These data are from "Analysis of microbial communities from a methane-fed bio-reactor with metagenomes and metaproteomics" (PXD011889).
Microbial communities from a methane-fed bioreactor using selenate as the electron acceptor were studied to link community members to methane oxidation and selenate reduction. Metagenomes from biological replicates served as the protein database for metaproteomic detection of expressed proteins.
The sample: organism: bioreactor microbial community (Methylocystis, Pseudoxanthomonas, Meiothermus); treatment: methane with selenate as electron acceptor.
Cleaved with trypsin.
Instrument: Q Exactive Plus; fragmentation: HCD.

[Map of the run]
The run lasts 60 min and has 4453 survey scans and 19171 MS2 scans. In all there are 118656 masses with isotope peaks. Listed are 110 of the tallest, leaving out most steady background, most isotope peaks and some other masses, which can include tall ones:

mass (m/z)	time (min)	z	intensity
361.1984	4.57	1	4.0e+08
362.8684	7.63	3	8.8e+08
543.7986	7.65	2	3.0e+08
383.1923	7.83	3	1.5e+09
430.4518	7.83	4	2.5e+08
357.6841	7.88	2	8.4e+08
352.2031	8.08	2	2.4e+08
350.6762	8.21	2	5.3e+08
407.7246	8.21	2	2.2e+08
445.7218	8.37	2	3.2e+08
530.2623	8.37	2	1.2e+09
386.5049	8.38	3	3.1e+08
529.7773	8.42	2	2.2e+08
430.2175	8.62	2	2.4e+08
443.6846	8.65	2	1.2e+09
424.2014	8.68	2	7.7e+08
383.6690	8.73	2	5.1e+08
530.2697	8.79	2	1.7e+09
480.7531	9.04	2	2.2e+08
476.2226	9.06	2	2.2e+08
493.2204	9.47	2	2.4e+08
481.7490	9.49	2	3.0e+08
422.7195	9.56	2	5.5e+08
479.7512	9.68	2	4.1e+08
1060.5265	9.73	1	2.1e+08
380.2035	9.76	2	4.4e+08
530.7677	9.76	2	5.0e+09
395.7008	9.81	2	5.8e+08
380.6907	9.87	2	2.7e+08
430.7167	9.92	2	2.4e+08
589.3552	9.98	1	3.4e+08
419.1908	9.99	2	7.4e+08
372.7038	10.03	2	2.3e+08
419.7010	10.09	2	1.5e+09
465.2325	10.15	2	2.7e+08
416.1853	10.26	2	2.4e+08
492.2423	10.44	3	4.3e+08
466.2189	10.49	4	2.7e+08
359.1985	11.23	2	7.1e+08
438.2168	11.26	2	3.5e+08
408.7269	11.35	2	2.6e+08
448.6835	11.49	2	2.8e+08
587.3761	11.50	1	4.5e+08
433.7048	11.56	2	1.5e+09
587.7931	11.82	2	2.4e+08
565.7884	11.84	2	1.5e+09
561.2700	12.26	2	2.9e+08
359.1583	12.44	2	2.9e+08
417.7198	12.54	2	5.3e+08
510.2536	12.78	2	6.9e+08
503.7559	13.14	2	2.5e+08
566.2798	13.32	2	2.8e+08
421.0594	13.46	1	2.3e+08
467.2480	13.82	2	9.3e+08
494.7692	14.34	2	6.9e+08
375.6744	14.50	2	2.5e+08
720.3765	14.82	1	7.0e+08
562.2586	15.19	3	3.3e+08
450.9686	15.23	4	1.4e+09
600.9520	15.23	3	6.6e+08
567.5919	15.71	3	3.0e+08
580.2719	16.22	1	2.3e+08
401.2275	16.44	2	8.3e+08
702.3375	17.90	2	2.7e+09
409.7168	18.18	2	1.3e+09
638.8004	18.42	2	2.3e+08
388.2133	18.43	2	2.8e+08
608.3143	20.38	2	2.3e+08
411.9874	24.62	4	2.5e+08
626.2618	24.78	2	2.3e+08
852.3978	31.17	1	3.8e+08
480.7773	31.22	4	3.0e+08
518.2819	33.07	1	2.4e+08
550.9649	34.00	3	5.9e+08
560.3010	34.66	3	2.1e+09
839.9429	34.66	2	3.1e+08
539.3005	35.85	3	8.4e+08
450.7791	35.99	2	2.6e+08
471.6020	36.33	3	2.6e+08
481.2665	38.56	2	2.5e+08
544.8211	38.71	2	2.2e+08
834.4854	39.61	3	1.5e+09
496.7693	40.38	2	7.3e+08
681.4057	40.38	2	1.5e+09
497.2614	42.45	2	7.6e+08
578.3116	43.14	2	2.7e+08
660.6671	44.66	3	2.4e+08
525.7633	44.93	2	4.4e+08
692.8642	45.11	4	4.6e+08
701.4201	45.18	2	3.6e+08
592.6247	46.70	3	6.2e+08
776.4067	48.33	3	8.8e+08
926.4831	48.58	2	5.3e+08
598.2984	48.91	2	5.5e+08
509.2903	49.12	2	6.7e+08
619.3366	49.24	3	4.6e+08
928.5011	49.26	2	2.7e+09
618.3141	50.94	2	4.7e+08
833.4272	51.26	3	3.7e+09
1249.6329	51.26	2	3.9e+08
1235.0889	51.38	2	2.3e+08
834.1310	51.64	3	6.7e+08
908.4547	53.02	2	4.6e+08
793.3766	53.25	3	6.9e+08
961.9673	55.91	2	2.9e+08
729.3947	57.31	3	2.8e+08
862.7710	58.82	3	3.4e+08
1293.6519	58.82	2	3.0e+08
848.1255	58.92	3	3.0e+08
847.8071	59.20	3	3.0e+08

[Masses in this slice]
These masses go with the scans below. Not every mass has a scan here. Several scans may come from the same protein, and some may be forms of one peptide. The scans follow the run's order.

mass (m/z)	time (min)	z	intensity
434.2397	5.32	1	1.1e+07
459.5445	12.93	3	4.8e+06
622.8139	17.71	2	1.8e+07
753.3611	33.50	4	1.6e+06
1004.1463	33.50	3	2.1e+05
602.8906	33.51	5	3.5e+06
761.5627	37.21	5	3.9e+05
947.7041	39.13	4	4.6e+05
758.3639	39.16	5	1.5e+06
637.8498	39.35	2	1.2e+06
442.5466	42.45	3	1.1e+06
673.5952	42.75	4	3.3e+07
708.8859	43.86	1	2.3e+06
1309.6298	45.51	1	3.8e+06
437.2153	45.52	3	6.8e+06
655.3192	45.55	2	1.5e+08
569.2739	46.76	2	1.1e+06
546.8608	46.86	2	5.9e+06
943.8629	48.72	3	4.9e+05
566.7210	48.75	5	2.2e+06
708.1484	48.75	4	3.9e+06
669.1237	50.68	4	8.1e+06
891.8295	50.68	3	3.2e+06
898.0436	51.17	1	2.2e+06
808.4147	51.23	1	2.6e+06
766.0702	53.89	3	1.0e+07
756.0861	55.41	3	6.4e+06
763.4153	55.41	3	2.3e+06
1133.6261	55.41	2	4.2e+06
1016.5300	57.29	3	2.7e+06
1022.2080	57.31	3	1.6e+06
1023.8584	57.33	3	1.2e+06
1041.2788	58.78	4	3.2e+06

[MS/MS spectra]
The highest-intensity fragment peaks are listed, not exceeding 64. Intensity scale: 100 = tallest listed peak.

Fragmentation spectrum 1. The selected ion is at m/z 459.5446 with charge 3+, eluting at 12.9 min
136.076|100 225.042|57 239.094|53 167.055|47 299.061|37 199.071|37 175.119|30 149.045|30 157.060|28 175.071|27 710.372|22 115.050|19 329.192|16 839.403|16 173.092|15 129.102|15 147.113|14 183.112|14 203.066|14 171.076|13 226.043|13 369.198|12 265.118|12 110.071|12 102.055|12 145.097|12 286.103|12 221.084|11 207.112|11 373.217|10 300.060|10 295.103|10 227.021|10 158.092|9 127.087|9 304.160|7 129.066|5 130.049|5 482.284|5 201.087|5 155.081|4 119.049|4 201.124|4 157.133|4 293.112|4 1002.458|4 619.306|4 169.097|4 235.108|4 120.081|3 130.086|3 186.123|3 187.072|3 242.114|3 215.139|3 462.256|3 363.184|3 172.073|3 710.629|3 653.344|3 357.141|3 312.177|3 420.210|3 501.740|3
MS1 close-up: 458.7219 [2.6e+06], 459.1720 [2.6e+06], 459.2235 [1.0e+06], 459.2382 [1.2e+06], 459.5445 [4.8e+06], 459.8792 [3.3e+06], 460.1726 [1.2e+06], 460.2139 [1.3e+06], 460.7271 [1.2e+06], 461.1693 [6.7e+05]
Fragment matches:
102.055 imm E
110.071 imm H
136.076 imm Y
158.092 y1-NH3
175.071 a2
175.119 y1
203.066 b2
286.103 b3-H2O
312.177 y2
357.141 b4-H2O
369.198 y3
420.210 y8++
482.284 y4
501.740 y9++
653.344 y6
710.372 y7
839.403 y8
1002.458 y9
Peptide candidates:
* SDTAYEGGNLGHR	very strong, 99%
From: Glutamine synthetase (glnA, A0A9W6GT21, Methylocystis echinoides)

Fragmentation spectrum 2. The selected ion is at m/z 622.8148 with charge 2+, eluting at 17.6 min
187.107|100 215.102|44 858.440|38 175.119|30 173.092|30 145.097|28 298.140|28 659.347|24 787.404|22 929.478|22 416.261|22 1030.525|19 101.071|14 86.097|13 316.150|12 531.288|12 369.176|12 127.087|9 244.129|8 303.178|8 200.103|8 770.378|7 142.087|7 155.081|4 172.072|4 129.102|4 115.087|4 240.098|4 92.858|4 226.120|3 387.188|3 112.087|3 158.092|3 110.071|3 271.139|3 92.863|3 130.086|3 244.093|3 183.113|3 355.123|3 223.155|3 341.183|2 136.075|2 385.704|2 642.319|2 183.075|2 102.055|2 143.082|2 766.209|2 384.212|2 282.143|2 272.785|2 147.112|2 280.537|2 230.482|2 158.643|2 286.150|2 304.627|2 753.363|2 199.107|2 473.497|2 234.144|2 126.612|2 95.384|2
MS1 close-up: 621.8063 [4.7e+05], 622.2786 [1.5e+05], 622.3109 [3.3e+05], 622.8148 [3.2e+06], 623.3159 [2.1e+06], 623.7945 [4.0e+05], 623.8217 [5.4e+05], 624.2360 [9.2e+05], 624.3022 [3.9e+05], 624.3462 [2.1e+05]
Fragment matches:
86.097 imm L/I
101.071 imm Q
112.087 imm R-NH3
115.087 internal AA-CO
143.082 internal AA
145.097 internal TA-CO
155.081 internal TA-H2O
158.092 y1-NH3
173.092 internal TA
175.119 y1
187.107 a2
200.103 internal AQ
215.102 b2
226.120 internal TAA-H2O
244.093 internal QD
244.129 internal TAA
271.139 internal AAQ
286.150 y2-NH3
298.140 b3-H2O
303.178 y2
316.150 b3
369.176 b4-H2O
387.188 b4
416.261 y3
531.288 y4
642.319 y5-NH3
659.347 y5
770.378 y6-NH3
787.404 y6
858.440 y7
929.478 y8
1030.525 y9
Peptide candidates:
* DVTAAQQDLQR	very strong, 99%
From: Protein HflK (LMG27198_26020, A0A9W6GVF1, Methylocystis echinoides)

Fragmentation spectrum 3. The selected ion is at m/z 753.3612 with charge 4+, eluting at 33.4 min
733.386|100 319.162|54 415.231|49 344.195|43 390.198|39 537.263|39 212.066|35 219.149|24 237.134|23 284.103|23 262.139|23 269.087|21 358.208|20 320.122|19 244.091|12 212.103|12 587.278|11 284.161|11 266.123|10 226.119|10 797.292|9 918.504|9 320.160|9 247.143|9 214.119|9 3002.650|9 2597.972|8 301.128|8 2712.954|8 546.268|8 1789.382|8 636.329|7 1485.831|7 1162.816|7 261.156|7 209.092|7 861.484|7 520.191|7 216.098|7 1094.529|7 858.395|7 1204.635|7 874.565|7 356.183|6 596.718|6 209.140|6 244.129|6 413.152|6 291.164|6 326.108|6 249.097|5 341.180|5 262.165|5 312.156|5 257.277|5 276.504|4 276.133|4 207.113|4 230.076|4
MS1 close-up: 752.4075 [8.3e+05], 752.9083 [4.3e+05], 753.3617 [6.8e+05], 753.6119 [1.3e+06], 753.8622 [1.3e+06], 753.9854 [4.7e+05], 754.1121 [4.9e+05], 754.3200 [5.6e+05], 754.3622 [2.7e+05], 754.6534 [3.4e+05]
Fragment matches:
244.091 internal AGD
244.129 y2-H2O
262.139 y2
276.133 internal FAG
319.162 y3
320.122 internal FGD
344.195 b3
390.198 y4
415.231 internal PVFA
537.263 y5
587.278 internal PVFAGD
636.329 y6
733.386 y7
861.484 y8
918.504 y9
Peptide candidates:
* PVFGDNGSGMHVHQSIWNEGKPVFAGDK	strong, 90%
From: Glutamine synthetase (glnA, A0A9W6GT21, Methylocystis echinoides)

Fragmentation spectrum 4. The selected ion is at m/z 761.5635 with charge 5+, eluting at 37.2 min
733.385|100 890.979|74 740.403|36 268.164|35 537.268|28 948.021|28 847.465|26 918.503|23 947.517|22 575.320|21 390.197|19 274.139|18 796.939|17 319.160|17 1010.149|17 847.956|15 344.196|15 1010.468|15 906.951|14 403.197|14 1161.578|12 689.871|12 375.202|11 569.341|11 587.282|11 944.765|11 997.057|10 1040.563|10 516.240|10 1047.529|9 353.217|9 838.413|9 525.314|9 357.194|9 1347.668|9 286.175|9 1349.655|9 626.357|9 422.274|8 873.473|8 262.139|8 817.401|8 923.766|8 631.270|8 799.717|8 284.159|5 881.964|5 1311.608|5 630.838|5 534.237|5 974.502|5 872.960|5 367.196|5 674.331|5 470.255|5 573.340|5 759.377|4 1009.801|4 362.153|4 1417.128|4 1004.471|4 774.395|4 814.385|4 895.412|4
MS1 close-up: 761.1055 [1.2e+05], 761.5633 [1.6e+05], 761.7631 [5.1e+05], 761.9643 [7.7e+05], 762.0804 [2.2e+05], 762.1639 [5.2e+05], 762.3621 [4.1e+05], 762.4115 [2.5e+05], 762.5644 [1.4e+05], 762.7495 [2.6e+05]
Fragment matches:
262.139 y2
274.139 b3
319.160 y3
344.196 internal PVF
357.194 internal MPK
367.196 y7++
375.202 internal VFAG
390.197 y4
403.197 b4-H2O
422.274 internal PKPV
516.240 internal PVFGD
534.237 b5-H2O
537.268 y5
569.341 internal PKPVF
587.282 internal PVFAGD
631.270 internal PVFGDN[+0.9840]
674.331 y12++
733.385 y7
759.377 b7-H2O
774.395 y14++
799.717 y22+++
838.413 y15++
895.412 y25+++
906.951 y16++
918.503 y9
1009.801 y28+++
1161.578 y11
1347.668 y12
Peptide candidates:
* TATFMPKPVFGDN[+0.9840]GSGM[+15.9949]HVHQSIWNEGKPVFAGDK	weak, 45%
From: Glutamine synthetase (glnA, A0A9W6GT21, Methylocystis echinoides), if the peptide is right

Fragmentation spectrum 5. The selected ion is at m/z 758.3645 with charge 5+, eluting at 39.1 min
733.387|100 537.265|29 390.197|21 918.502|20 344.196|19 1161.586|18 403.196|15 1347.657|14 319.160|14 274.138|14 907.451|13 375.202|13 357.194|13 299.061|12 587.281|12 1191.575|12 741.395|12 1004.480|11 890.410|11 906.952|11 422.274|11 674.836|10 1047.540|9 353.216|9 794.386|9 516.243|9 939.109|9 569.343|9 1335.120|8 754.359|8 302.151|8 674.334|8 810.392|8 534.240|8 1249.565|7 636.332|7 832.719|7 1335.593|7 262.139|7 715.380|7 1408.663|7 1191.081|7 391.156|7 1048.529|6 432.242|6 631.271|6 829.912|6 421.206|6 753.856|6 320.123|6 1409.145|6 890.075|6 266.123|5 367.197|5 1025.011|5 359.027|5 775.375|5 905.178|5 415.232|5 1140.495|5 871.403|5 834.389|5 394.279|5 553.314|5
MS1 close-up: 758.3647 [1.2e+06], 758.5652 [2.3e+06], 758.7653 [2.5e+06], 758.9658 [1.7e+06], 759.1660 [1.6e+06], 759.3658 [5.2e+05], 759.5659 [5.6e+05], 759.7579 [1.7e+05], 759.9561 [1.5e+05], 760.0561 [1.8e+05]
Relative to scan 3, this peptide measures about 777.37 Da heavier. Recurring here: that scan's y2, y3, y4, y5, y6, y7 and y9.
Fragment matches:
262.139 y2
266.123 internal HQ
274.138 b3
319.160 y3
320.123 internal FGD
344.196 internal PVF
357.194 internal MPK
367.197 y7++
375.202 internal VFAG
390.197 y4
403.196 b4-H2O
415.232 internal PVFA
421.206 b4
422.274 internal PKPV
516.243 internal PVFGD
534.240 b5-H2O
537.265 y5
569.343 internal PKPVF
587.281 internal PVFAGD
631.271 internal PVFGDN[+0.9840]
636.332 y6
674.334 y12++
674.836 y12++ iso1
715.380 y7-H2O
733.387 y7
775.375 y21+++
794.386 y22+++
829.912 y15-NH3++
832.719 y23+++
890.075 y25+++
890.410 y25+++ iso1
906.952 y16++
907.451 y16++ iso1
918.502 y9
939.109 y26+++
1004.480 y28+++
1025.011 y18++
1047.540 y10
1161.586 y11
1191.081 y22++
1191.575 y22++ iso1
1347.657 y12
Peptide candidates:
* TATFMPKPVFGDN[+0.9840]GSGMHVHQSIWNEGKPVFAGDK	moderate, 75%
From: Glutamine synthetase (glnA, A0A9W6GT21, Methylocystis echinoides), if the peptide is right

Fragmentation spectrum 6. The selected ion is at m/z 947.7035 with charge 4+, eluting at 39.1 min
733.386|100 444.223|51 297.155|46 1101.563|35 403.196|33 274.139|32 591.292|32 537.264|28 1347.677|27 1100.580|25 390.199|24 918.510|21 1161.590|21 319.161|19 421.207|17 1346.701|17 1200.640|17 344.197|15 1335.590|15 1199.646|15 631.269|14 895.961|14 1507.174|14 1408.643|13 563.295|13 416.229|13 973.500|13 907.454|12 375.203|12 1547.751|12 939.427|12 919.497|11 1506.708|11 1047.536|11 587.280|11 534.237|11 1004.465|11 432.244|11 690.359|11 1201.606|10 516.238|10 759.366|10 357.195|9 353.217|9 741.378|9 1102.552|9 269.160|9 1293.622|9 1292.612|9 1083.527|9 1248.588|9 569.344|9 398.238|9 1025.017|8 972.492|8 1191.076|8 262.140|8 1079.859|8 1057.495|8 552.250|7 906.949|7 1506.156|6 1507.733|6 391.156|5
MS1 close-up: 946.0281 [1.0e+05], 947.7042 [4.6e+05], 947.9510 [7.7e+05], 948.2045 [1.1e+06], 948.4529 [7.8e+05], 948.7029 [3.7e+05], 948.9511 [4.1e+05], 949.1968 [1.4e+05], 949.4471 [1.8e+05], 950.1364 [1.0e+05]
Against scan 3, this peptide measures about 777.37 Da heavier. Shared peaks include scan 3's y2, y3, y4, y5, y7 and y9.
Fragment matches:
262.140 y2
274.139 b3
319.161 y3
344.197 internal PVF
357.195 internal MPK
375.203 internal VFAG
390.199 y4
403.196 b4-H2O
421.207 b4
534.237 b5-H2O
537.264 y5
552.250 b5
569.344 internal PKPVF
587.280 internal PVFAGD
631.269 internal PVFGDN[+0.9840]
733.386 y7
906.949 y16++
907.454 y16++ iso1
918.510 y9
973.500 b9
1004.465 y28+++
1025.017 y18++
1047.536 y10
1161.590 y11
1191.076 y22++
1248.588 y23++
1292.612 b12
1293.622 b12 iso1
1347.677 y12
Peptide candidates:
* TATFMPKPVFGDN[+0.9840]GSGMHVHQSIWNEGKPVFAGDK	strong, 95%
From: Glutamine synthetase (glnA, A0A9W6GT21, Methylocystis echinoides)

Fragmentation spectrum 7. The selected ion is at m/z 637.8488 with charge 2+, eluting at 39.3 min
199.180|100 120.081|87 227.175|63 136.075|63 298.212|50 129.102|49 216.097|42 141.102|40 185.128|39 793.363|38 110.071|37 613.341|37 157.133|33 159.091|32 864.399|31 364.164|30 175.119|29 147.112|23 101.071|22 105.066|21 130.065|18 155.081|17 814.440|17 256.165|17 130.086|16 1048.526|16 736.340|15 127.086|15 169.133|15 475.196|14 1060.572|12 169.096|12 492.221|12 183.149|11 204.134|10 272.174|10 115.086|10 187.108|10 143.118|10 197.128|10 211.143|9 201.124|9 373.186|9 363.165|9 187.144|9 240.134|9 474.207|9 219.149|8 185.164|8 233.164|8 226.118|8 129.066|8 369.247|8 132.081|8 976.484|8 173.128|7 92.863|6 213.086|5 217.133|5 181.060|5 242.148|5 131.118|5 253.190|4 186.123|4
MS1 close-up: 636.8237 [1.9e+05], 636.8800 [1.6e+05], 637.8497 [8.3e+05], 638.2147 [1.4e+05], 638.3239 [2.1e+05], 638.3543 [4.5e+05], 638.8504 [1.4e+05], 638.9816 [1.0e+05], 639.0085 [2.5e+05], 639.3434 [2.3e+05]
Fragment matches:
101.071 imm Q
120.081 imm F
129.102 y1-H2O
130.086 y1-NH3
147.112 y1
186.123 y2-H2O
187.108 y2-NH3
199.180 a2
204.134 y2
226.118 internal AGP
227.175 b2
242.148 internal LAG
256.165 internal ALA
298.212 b3
364.164 y3
369.247 internal IALA
373.186 internal PFQ
474.207 y4-H2O
475.196 y4-NH3
492.221 y4
736.340 y6
793.363 y7
864.399 y8
1048.526 y10
Peptide candidates:
* LIALAGPFQC[+57.0215]GK	very strong, 99%
From: Elongation factor G (F7D13_04020, A0ABX6EEM7, Methylocystis rosea)

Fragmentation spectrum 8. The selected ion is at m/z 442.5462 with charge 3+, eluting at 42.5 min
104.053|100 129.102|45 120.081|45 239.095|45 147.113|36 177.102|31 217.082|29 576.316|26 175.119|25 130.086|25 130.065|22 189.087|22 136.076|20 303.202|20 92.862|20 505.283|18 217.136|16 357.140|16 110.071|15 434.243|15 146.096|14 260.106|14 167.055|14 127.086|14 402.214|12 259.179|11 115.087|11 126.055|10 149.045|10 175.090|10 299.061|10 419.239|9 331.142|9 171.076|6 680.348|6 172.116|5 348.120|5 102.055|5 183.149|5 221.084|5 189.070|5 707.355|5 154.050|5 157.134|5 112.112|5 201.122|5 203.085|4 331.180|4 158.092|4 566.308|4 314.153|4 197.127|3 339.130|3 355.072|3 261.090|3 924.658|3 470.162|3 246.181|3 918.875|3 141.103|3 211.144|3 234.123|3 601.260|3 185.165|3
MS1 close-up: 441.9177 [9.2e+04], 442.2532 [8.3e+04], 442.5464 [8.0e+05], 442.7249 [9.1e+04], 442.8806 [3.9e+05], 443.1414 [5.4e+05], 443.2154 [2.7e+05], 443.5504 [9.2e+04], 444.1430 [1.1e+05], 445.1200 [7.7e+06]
Fragment matches:
102.055 imm E
104.053 imm M
129.102 y1-H2O
130.086 y1-NH3
147.113 y1
189.087 a2
217.082 b2
246.181 y2
260.106 internal AMG
303.202 y3
331.142 internal AAMG
434.243 y4
505.283 y5
576.316 y6
601.260 b6-H2O
707.355 y7
Peptide candidates:
* SEM[+15.9949]LAAMAAMGVK	weak, 60%
* SEMLAAM[+15.9949]AAMGVK	weak, 40%
From: Glutamine synthetase (glnA, A0A9W6GT21, Methylocystis echinoides)

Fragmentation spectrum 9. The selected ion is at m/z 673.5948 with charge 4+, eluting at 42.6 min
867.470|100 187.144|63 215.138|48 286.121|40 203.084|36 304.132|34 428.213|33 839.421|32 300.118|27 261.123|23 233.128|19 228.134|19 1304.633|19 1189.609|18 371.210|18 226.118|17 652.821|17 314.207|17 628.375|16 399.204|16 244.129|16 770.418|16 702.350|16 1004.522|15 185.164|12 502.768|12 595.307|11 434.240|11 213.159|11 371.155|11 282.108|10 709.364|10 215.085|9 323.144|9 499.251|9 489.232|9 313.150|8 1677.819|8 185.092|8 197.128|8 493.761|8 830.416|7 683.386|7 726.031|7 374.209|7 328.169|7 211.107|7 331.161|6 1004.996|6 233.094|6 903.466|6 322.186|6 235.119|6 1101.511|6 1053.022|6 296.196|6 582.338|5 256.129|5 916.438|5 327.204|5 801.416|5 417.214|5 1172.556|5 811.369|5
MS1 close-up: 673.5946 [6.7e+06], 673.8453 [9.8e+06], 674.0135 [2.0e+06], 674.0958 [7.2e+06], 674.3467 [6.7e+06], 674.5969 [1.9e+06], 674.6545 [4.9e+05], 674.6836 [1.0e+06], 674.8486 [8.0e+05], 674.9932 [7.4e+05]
Fragment matches:
374.209 y3
434.240 y7++
770.418 y6
839.421 b22+++
867.470 y7
Peptide candidates:
* RREEFLELAAGGEHDLPPWLAQR at M+1	very weak, 25%
From: MFS transporter (sun, A0A9W6GVW5, Methylocystis echinoides), if the peptide is right

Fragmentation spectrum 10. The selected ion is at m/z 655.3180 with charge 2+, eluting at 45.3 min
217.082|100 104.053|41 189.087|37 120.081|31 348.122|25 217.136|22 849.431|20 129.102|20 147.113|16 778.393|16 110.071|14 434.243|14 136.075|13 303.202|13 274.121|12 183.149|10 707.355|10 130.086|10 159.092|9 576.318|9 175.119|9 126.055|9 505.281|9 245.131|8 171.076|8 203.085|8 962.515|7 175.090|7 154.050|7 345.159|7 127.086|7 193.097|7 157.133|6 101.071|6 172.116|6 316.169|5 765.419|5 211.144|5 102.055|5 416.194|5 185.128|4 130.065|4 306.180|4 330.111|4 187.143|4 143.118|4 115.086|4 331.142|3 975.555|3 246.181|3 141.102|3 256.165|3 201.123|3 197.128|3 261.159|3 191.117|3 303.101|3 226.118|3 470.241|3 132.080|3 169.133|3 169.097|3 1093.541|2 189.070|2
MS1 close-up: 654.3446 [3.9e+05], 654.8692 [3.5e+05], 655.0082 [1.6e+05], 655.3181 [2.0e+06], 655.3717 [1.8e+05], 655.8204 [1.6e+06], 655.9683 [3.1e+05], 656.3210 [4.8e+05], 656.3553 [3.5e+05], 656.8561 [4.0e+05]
Fragment matches:
102.055 imm E
104.053 imm M
129.102 y1-H2O
130.086 y1-NH3
147.113 y1
157.133 internal LA-CO
175.090 internal AM-CO
185.128 internal LA
189.070 internal MG
189.087 a2
203.085 internal AM
217.082 b2
217.136 internal ML-CO
245.131 internal ML
246.181 y2
256.165 internal LAA
274.121 internal AAM
303.202 y3
316.169 internal MLA
330.111 b3-H2O
331.142 internal AAMG
345.159 internal AAMA
348.122 b3
434.243 y4
505.281 y5
576.318 y6
707.355 y7
778.393 y8
849.431 y9
962.515 y10
Peptide candidates:
* SEMLAAMAAMGVK	very strong, 99%
From: Glutamine synthetase (glnA, A0A9W6GT21, Methylocystis echinoides)

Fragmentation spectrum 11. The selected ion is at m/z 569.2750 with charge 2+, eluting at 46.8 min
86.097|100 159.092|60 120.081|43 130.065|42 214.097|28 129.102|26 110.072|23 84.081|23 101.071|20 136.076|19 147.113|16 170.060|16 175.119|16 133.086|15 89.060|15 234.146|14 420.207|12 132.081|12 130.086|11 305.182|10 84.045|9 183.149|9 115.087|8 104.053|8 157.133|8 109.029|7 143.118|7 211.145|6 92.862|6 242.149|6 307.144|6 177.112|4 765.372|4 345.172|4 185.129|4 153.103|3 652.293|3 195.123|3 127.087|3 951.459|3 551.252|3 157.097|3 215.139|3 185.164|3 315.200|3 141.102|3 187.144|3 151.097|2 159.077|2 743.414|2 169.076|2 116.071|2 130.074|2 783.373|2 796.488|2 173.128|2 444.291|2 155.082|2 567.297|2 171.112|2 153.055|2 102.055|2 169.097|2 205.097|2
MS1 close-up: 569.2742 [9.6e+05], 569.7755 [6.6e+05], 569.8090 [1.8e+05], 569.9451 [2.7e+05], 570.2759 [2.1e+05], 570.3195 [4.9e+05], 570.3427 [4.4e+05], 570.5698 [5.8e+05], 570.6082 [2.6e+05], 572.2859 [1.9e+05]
Fragment matches:
84.081 imm K-NH3
86.097 imm L/I
104.053 imm M
129.102 y1-H2O
130.086 y1-NH3
147.113 y1
159.092 imm W
234.146 y2
305.182 y3
345.172 a2
420.207 y4
551.252 y5
652.293 y6
765.372 y7
951.459 y8
Peptide candidates:
* WWLTMN[+0.9840]ASK	strong, 95%
From: PRC-barrel domain-containing protein (LMG27198_19970, A0A9W6LRV2, Methylocystis echinoides)

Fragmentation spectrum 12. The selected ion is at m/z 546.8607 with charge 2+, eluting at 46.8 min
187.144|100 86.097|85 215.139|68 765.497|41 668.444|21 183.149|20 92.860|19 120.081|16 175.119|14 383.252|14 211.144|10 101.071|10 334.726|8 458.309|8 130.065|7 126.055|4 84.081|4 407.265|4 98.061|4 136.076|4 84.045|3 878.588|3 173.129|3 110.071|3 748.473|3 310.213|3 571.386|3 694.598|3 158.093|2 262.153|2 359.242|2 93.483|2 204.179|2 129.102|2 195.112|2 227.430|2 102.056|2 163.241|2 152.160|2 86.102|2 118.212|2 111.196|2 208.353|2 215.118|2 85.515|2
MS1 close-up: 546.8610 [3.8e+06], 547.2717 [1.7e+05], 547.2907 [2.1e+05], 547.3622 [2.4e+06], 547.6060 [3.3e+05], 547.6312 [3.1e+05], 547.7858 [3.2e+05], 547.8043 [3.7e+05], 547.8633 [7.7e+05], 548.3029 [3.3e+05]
Fragment matches:
86.097 imm L/I
158.093 y1-NH3
175.119 y1
183.149 internal LP-CO
187.144 a2
195.112 internal PP
211.144 internal LP
215.139 b2
310.213 b3-H2O
334.726 y6++
359.242 y3
383.252 y7++
407.265 b4-H2O
458.309 y4
571.386 y5
668.444 y6
748.473 y7-NH3
765.497 y7
878.588 y8
Peptide candidates:
* TLLPPLVLAR	very strong, 99%
From: Protein-L-isoaspartate O-methyltransferase (pcm_2, A0A9W6GUM9, Methylocystis echinoides)

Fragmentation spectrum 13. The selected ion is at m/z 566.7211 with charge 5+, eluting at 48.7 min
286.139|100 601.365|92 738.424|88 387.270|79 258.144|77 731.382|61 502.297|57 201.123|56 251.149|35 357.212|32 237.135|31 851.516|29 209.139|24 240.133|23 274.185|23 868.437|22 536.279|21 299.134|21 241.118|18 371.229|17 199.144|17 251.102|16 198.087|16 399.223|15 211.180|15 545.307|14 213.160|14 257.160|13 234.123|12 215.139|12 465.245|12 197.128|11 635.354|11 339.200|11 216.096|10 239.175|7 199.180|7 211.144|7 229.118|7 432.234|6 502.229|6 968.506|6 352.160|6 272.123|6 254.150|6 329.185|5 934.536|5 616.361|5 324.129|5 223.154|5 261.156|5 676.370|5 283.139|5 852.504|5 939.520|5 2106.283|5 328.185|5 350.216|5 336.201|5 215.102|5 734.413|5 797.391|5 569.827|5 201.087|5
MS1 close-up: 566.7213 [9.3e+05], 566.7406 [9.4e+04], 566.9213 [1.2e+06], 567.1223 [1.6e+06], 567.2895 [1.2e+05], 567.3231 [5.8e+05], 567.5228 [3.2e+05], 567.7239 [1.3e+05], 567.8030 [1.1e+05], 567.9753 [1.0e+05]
Fragment matches:
198.087 internal GAS-H2O
216.096 internal GAS
240.133 internal VTG-H2O
257.160 y2-NH3
258.144 internal VTG
272.123 internal VN[+0.9840]G
274.185 y2
286.139 internal N[+0.9840]GL
324.129 internal ADH
328.185 internal LVN[+0.9840]
336.201 internal HVV
350.216 internal LHV
352.160 internal DHV
357.212 internal VVTG
371.229 internal ASLV
387.270 y3
399.223 internal N[+0.9840]GLL
432.234 b3
465.245 internal LHVD
502.297 y4
601.365 y5
616.361 b5
731.382 b6
738.424 y6
868.437 b7
Peptide candidates:
* RFQLADHVVVTGASLVN[+0.9840]GLLHVDLVR	strong, 85%
From: Hsp20 family protein (F7D13_15550, A0ABX6EN77, Methylocystis rosea)

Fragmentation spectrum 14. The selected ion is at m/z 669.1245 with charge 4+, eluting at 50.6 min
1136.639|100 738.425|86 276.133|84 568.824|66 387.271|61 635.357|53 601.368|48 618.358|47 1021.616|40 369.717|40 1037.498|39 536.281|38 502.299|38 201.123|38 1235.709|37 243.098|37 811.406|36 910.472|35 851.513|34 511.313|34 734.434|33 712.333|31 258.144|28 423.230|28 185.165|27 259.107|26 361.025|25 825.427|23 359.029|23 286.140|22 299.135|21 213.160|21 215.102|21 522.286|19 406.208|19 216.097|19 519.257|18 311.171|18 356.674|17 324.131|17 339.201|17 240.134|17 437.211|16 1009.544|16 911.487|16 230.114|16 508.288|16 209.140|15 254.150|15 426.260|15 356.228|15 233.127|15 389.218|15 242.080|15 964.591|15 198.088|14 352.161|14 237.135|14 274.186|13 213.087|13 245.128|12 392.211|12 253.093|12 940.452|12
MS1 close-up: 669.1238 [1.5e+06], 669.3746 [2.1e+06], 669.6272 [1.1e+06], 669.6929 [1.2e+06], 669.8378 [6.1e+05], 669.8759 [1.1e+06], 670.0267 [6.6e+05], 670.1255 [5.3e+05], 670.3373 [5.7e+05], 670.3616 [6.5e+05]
Relative to scan 13, the neutral mass is about 156.10 Da lighter. Recurring here: that scan's y2, y3, y4, y5 and y6. Shifted by that mass: that scan's b3 to 276.133 (b2 here), b7 to 712.333 (b6 here).
Fragment matches:
185.165 internal LV-CO
198.088 internal GAS-H2O
201.123 internal VT
209.140 internal HV-CO
213.160 internal LV
215.102 internal VN[+0.9840]
216.097 internal GAS
230.114 internal TGA
237.135 internal HV
240.134 internal VTG-H2O
253.093 internal DH
258.144 internal VTG
259.107 b2-NH3
274.186 y2
276.133 b2
286.140 internal N[+0.9840]GL
324.131 internal ADH
352.161 internal DHV
356.674 b6++
369.717 y6++
387.271 y3
389.218 b3
406.208 b7++
426.260 y7++
437.211 internal LADH
502.299 y4
511.313 y9++
568.824 y10++
601.368 y5
618.358 y11++
712.333 b6
738.425 y6
811.406 b7
851.513 y7
910.472 b8
964.591 y8
1009.544 b9
1021.616 y9
1136.639 y10
1235.709 y11
Peptide candidates:
* FQLADHVVVTGASLVN[+0.9840]GLLHVDLVR	strong, 90%
From: Hsp20 family protein (F7D13_15550, A0ABX6EN77, Methylocystis rosea)

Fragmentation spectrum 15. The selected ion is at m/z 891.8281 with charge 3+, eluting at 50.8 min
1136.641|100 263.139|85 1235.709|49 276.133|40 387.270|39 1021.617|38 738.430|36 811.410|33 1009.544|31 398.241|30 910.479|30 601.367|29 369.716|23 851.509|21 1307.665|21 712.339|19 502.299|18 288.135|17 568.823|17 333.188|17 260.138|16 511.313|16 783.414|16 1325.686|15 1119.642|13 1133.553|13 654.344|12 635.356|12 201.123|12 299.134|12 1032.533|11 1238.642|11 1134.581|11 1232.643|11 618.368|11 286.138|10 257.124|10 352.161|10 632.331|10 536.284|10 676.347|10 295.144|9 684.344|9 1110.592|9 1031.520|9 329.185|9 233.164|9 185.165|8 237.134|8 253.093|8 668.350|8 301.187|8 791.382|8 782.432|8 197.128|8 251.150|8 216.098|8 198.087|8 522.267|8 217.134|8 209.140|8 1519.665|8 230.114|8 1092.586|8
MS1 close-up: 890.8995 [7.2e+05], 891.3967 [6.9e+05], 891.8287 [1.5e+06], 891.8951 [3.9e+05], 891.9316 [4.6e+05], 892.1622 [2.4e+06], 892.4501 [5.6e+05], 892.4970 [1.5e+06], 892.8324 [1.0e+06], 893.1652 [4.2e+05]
Same neutral mass as scan 14, in a different charge state and at about the same time. Recurring here: scan 14's y6, y6++, y7, y9, y9++, y10, y10++ and y11.
Fragment matches:
198.087 internal GAS-H2O
201.123 internal VT
209.140 internal HV-CO
216.098 internal GAS
230.114 internal TGA
237.134 internal HV
251.150 internal LH
253.093 internal DH
276.133 b2
286.138 internal N[+0.9840]GL
301.187 y5++
352.161 internal DHV
369.716 y6++
387.270 y3
502.299 y4
511.313 y9++
568.823 y10++
601.367 y5
654.344 b13-H2O++
684.344 a6
712.339 b6
738.430 y6
783.414 a7
811.410 b7
851.509 y7
910.479 b8
1009.544 b9
1021.617 y9
1092.586 b10-H2O
1110.592 b10
1136.641 y10
1235.709 y11
1238.642 b12
1307.665 b13-H2O
1325.686 b13
Peptide candidates:
* FQLADHVVVTGASLVN[+0.9840]GLLHVDLVR	very strong, 99%
From: Hsp20 family protein (F7D13_15550, A0ABX6EN77, Methylocystis rosea)

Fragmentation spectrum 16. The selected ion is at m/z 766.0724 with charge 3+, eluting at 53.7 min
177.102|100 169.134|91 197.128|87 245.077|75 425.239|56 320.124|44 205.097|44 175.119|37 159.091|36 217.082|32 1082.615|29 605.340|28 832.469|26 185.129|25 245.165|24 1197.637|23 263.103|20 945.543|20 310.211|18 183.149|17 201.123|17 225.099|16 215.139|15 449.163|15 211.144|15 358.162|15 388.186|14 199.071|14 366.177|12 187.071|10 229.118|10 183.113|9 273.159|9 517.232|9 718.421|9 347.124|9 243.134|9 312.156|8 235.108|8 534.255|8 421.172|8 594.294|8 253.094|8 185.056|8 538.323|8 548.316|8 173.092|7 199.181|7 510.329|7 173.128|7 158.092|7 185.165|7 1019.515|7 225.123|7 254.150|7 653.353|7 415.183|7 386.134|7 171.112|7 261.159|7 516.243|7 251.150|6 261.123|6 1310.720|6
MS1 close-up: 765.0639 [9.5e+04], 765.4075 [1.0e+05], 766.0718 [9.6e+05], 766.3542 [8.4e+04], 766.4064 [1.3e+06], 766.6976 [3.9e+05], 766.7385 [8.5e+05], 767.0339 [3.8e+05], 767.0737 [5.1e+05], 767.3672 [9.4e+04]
Fragment matches:
158.092 y1-NH3
175.119 y1
177.102 a2
205.097 b2
310.211 internal LPV
320.124 b3
358.162 internal DEL
366.177 internal IDH
421.172 a4
425.239 internal PVLD
449.163 b4
538.323 internal PVLDI
548.316 y4
605.340 y5
653.353 internal PVLDID
718.421 y6
832.469 y7
945.543 y8
1082.615 y9
1197.637 y10
1310.720 y11
Peptide candidates:
* GFDELPVLDIDHINIGPYIR	very strong, 99%
From: DNA-directed RNA polymerase subunit beta (rpoB, A0ABX6EIZ4, Methylocystis rosea)

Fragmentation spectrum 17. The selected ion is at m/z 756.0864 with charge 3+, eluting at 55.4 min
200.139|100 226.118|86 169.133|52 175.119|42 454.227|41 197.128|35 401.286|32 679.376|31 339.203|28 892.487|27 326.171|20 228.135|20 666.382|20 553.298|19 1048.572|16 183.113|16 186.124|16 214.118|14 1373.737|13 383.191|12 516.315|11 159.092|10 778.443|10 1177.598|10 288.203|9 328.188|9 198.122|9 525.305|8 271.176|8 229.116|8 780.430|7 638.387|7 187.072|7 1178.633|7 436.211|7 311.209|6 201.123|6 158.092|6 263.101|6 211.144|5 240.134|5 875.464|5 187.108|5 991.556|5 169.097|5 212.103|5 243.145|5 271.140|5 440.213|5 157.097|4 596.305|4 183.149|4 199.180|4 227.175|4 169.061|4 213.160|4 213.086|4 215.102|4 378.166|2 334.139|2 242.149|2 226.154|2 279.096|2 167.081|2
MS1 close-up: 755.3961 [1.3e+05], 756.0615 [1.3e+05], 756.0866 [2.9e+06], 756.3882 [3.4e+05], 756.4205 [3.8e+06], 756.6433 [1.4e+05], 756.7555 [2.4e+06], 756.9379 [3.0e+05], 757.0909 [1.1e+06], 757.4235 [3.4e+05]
Fragment matches:
157.097 internal GV
158.092 y1-NH3
169.061 internal EG-H2O
169.133 internal PV-CO
175.119 y1
183.149 internal IP-CO
186.124 internal VN-CO
187.072 internal EG
187.108 internal DV-CO
197.128 internal PV
198.122 internal PQ-CO
199.180 internal II-CO
200.139 a2
201.123 internal ID-CO
211.144 internal IP
213.160 internal VL
214.118 internal VN
215.102 internal DV
226.118 internal PQ
227.175 internal II
228.135 b2
229.116 internal ID
242.149 internal QI
271.140 internal GVN
271.176 y2-NH3
279.096 internal YD
288.203 y2
326.171 internal PVE
328.188 internal IDV
339.203 internal IPQ
378.166 internal VYD
383.191 internal PVEG
401.286 y3
454.227 internal PQID
516.315 y4
553.298 internal PQIDV
596.305 internal PVEGVN
666.382 internal PQIDVL
679.376 y5
778.443 y6
780.430 b7
875.464 y7-NH3
892.487 y7
991.556 y8
1048.572 y9
1373.737 y12
Peptide candidates:
* NIPQIDVLPVEGVNVYDIIR	very strong, 99%
From: Large ribosomal subunit protein uL4 (rplD, A0A9W6GXE9, Methylocystis echinoides)

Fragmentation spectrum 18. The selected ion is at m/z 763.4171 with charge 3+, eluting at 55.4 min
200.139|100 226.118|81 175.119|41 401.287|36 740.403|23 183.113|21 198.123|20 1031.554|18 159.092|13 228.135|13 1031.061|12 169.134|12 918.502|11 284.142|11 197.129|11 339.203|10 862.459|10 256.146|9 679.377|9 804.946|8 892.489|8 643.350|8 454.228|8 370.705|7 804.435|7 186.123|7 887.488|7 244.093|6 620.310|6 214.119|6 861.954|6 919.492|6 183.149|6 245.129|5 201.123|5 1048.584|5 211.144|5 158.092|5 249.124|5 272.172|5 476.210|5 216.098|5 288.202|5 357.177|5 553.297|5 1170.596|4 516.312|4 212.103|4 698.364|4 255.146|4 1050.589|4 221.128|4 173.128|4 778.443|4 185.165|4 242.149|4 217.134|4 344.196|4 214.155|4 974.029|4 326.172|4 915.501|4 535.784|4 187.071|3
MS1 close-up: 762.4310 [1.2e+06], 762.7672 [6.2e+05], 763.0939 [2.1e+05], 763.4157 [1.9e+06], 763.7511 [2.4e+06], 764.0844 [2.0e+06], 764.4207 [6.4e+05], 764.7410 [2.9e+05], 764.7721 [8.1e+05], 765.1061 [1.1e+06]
Against scan 17, this peptide measures about 21.99 Da heavier. The peaks in common include scan 17's y1, y2, y3, y4, y5, y6, y7 and y9.
Fragment matches:
158.092 y1-NH3
169.134 internal PV-CO
175.119 y1
183.149 internal IP-CO
186.123 internal VN-CO
187.071 internal EG
197.129 internal PV
198.123 internal PQ-CO
200.139 a2
211.144 internal IP
214.119 internal VN
214.155 internal QI-CO
226.118 internal PQ
228.135 b2
242.149 internal QI
288.202 y2
326.172 internal PVE
339.203 internal IPQ
401.287 y3
476.210 internal PQID[+21.9819]
516.312 y4
679.377 y5
778.443 y6
861.954 y15++
862.459 y15++ iso1
892.489 y7
915.501 b8
918.502 y16++
974.029 y17-NH3++
1031.061 y18++
1031.554 y9-NH3
1048.584 y9
Peptide candidates:
* NIPQIDVLPVEGVNVYDIIR, carrying a sodium ion in place of a proton (+21.982 Da) at an undetermined site	strong, 90%
From: Large ribosomal subunit protein uL4 (rplD, A0A9W6GXE9, Methylocystis echinoides)

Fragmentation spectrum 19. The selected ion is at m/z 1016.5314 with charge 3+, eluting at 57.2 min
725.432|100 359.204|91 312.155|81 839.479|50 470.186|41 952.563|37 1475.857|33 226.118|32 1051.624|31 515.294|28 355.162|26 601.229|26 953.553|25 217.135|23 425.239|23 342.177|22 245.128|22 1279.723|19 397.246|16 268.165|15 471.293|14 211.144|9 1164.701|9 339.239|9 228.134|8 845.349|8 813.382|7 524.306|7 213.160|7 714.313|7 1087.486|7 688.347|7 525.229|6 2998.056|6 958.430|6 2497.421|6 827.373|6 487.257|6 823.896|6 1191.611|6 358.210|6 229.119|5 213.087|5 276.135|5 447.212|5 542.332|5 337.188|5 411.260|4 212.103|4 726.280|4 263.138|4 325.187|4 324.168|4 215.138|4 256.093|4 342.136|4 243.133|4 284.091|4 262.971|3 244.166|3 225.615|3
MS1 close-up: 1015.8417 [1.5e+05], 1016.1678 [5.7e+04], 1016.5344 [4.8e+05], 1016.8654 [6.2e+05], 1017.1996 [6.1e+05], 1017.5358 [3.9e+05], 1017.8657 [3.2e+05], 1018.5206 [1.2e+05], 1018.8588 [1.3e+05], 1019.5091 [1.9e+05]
Fragment matches:
211.144 internal PL
212.103 internal NP
213.160 b2
215.138 internal LE-CO
226.118 internal PQ
228.134 internal LN
229.119 internal DI
243.133 internal LE
245.128 y2-NH3
268.165 internal PLG
312.155 internal PVD
325.187 internal VPQ
342.177 y3-NH3
355.162 internal PQE
358.210 internal PFL
359.204 y3
425.239 internal PVDI
470.186 internal PQED
487.257 internal PFLE
515.294 y5
524.306 internal PVDIV
601.229 internal PQEDM
725.432 y7
813.382 b7
839.479 y8
952.563 y9
1051.624 y10
1164.701 y11
1279.723 y12
1475.857 y14
Peptide candidates:
* IVPQEDMPFLEDGTPVDIVLNPLGVPSR	strong, 90%
From: DNA-directed RNA polymerase subunit beta (rpoB, A0ABX6EIZ4, Methylocystis rosea)

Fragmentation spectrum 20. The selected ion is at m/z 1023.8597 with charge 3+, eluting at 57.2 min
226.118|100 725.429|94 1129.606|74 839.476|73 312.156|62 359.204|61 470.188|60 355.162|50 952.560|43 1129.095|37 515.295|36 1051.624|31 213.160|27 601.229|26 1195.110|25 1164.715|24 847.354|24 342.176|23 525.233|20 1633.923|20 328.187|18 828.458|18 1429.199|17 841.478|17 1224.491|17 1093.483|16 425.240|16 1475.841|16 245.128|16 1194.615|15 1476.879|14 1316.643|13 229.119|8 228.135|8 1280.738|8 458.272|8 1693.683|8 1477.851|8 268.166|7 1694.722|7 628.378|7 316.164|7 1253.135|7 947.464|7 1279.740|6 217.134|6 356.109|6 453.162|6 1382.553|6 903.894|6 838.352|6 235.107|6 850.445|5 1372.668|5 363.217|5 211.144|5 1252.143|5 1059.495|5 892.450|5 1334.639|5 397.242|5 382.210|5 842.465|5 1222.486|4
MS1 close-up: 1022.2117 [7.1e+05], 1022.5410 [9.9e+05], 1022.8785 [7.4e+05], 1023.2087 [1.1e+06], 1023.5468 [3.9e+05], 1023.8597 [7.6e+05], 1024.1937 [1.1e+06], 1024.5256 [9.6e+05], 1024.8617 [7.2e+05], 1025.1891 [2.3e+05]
Relative to scan 19, this peptide measures about 21.98 Da heavier. Recurring here: scan 19's y5, y7, y8, y9, y10, y11, y12 and y14.
Fragment matches:
211.144 internal PL
213.160 b2
226.118 internal PQ
228.135 internal LN
229.119 internal DI
245.128 y2-NH3
268.166 internal PLG
312.156 internal PVD
328.187 internal VDI
342.176 y3-NH3
355.162 internal PQE
359.204 y3
363.217 y7++
382.210 internal NPLG
425.240 internal PVDI
458.272 y4
470.188 internal PQED
515.295 y5
601.229 internal PQEDM
628.378 y6
725.429 y7
839.476 y8
952.560 y9
1051.624 y10
1129.095 y21++
1129.606 y21++ iso1
1164.715 y11
1194.615 y22++
1195.110 y22++ iso1
1252.143 y23++
1279.740 y12
1280.738 y12 iso1
1316.643 y24++
1429.199 y26++
1475.841 y14
1633.923 y16
Peptide candidates:
* IVPQEDMPFLEDGTPVDIVLNPLGVPSR, carrying a sodium ion in place of a proton (+21.982 Da) at an undetermined site	strong, 90%
From: DNA-directed RNA polymerase subunit beta (rpoB, A0ABX6EIZ4, Methylocystis rosea)

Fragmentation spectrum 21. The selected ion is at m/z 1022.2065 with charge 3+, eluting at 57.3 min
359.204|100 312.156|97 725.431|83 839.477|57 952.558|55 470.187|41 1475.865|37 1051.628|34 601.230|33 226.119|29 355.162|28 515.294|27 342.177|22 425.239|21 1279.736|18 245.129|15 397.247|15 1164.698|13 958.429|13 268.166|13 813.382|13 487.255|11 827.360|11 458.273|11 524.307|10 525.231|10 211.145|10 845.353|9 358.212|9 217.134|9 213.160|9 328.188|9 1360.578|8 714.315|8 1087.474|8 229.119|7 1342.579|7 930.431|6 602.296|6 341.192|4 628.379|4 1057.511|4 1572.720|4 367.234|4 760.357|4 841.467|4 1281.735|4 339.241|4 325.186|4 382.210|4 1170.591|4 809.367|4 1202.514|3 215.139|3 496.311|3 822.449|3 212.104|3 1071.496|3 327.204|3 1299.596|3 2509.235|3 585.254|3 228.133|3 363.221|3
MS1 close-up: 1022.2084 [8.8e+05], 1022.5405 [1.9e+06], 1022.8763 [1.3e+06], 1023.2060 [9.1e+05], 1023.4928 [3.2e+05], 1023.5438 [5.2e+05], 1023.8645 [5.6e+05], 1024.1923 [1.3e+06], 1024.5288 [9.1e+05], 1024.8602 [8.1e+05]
Fragment matches:
211.145 internal PL
212.104 internal NP
213.160 b2
217.134 internal PF-CO
226.119 internal PQ
228.133 internal LN
229.119 internal DI
245.129 internal PF
268.166 internal PLG
325.186 internal VPQ
327.204 internal VLN
328.188 internal VDI
341.192 y3-H2O
342.177 y3-NH3
355.162 internal PQE
358.212 internal PFL
359.204 y3
363.221 y7++
367.234 internal PLGV
382.210 internal NPLG
458.273 y4
470.187 internal PQED
487.255 internal PFLE
515.294 y5
601.230 internal PQEDM
628.379 y6
725.431 y7
813.382 b7
822.449 y8-NH3
839.477 y8
952.558 y9
1051.628 y10
1057.511 b9
1170.591 b10
1279.736 y12
1572.720 b14
Peptide candidates:
* IVPQEDMPFLEDGTP[+15.9949]VDIVLNPLGVPSR at M+1	strong, 85%
From: DNA-directed RNA polymerase subunit beta (rpoB, A0ABX6EIZ4, Methylocystis rosea)

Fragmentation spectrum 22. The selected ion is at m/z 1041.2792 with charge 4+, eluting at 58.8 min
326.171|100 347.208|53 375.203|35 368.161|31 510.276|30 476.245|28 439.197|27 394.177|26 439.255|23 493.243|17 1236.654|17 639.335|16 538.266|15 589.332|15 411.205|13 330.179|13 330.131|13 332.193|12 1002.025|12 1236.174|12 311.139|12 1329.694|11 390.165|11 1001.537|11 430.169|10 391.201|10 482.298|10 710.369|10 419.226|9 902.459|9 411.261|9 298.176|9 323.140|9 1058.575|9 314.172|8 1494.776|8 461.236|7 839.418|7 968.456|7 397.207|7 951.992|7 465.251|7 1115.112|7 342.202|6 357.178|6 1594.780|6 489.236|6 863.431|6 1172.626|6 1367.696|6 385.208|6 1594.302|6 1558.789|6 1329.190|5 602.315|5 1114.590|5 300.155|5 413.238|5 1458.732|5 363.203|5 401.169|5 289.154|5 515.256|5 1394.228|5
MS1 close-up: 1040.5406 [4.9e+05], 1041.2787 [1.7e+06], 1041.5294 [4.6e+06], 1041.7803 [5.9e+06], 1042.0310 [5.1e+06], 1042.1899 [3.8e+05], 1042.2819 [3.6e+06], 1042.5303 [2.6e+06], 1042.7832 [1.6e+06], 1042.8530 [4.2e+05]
Fragment matches:
300.155 internal ADL
314.172 internal LAE
326.171 internal PEV
330.131 internal EAE
332.193 y3
342.202 internal EVL
347.208 a4
357.178 internal GADL
375.203 b4
385.208 internal LAEA
390.165 internal YPE
391.201 internal GAVY
401.169 internal AEAE
413.238 internal EVLA
419.226 y4
430.169 internal WGAD
439.255 internal PEVL
476.245 y5
489.236 internal VYPE
510.276 y10-H2O++
538.266 b5
589.332 y6
639.335 internal PEVLAE
863.431 b8
902.459 y17++
951.992 y18++
1001.537 y19++
1236.174 y24++
1329.190 y25++
1329.694 y25++ iso1
Peptide candidates:
* FGAVYPEVLAEAEEWGADLIVVGSHRPTMATYLLGSNAK	strong, 90%
From: Universal stress protein (F7D13_13200, A0ABX6EJI3, Methylocystis rosea)

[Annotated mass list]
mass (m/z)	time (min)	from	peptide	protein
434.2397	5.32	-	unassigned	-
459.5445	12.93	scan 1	SDTAYEGGNLGHR	glnA
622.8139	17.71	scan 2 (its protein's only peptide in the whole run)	DVTAAQQDLQR	Protein HflK (A0A9W6GVF1) (rests on one peptide)
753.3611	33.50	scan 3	PVFGDNGSGMHVHQSIWNEGKPVFAGDK	glnA
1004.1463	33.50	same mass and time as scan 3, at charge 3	PVFGDNGSGMHVHQSIWNEGKPVFAGDK	glnA
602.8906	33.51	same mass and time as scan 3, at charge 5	PVFGDNGSGMHVHQSIWNEGKPVFAGDK	glnA
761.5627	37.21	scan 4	TATFMPKPVFGDN[+0.9840]GSGM[+15.9949]HVHQSIWNEGKPVFAGDK (only a guess)	glnA, if the peptide is right
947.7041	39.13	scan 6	TATFMPKPVFGDN[+0.9840]GSGMHVHQSIWNEGKPVFAGDK	glnA
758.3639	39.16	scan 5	TATFMPKPVFGDN[+0.9840]GSGMHVHQSIWNEGKPVFAGDK (uncertain)	glnA, if the peptide is right
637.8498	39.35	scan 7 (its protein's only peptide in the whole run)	LIALAGPFQC[+57.0215]GK	Elongation factor G (A0ABX6EEM7) (rests on one peptide)
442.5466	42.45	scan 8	SEM[+15.9949]LAAMAAMGVK (site uncertain)	glnA
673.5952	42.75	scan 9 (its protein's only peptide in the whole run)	RREEFLELAAGGEHDLPPWLAQR at M+1 (only a guess)	sun, if the peptide is right (rests on one peptide)
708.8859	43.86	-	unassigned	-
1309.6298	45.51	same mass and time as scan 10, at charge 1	SEMLAAMAAMGVK	glnA
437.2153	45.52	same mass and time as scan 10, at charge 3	SEMLAAMAAMGVK	glnA
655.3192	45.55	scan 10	SEMLAAMAAMGVK	glnA
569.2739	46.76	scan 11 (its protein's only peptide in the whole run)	WWLTMN[+0.9840]ASK	PRC-barrel domain-containing protein (A0A9W6LRV2) (rests on one peptide)
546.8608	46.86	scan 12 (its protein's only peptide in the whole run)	TLLPPLVLAR	Protein-L-isoaspartate O-methyltransferase (A0A9W6GUM9) (rests on one peptide)
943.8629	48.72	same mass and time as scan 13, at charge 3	RFQLADHVVVTGASLVN[+0.9840]GLLHVDLVR	Hsp20 family protein (A0ABX6EN77)
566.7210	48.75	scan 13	RFQLADHVVVTGASLVN[+0.9840]GLLHVDLVR	Hsp20 family protein (A0ABX6EN77)
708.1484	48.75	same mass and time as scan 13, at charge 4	RFQLADHVVVTGASLVN[+0.9840]GLLHVDLVR	Hsp20 family protein (A0ABX6EN77)
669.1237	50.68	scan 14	FQLADHVVVTGASLVN[+0.9840]GLLHVDLVR	Hsp20 family protein (A0ABX6EN77)
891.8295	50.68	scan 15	FQLADHVVVTGASLVN[+0.9840]GLLHVDLVR	Hsp20 family protein (A0ABX6EN77)
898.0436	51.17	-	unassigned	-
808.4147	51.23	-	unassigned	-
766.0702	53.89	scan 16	GFDELPVLDIDHINIGPYIR	rpoB
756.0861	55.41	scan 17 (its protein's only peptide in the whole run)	NIPQIDVLPVEGVNVYDIIR	rplD (rests on one peptide)
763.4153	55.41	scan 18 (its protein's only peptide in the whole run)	NIPQIDVLPVEGVNVYDIIR + a sodium ion in place of a proton (+21.982 Da) (site open)	rplD (rests on one peptide)
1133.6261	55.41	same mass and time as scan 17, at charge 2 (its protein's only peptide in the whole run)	NIPQIDVLPVEGVNVYDIIR	rplD (rests on one peptide)
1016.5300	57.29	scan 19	IVPQEDMPFLEDGTPVDIVLNPLGVPSR	rpoB
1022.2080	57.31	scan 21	IVPQEDMPFLEDGTP[+15.9949]VDIVLNPLGVPSR at M+1	rpoB
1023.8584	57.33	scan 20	IVPQEDMPFLEDGTPVDIVLNPLGVPSR and a sodium ion in place of a proton (+21.982 Da), position not fixed by the fragments	rpoB
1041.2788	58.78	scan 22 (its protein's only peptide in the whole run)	FGAVYPEVLAEAEEWGADLIVVGSHRPTMATYLLGSNAK	Universal stress protein (A0ABX6EJI3) (rests on one peptide)

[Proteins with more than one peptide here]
- Scans 1, 3, 6, 8 and 10: 4 peptides of Glutamine synthetase (glnA, A0A9W6GT21, Methylocystis echinoides). These scans cover residues 190-202, 223-235 and 281-315 of its 497 residues. Scans 4 and 5 may belong here too.
- Scans 13, 14 and 15: 2 peptides of Hsp20 family protein (F7D13_15550, A0ABX6EN77, Methylocystis rosea). These scans cover residues 101-126 of its 154 residues.
- Scans 16, 19, 20 and 21: 2 peptides of DNA-directed RNA polymerase subunit beta (rpoB, A0ABX6EIZ4, Methylocystis rosea). These scans cover residues 341-360 and 1103-1130 of its 1378 residues.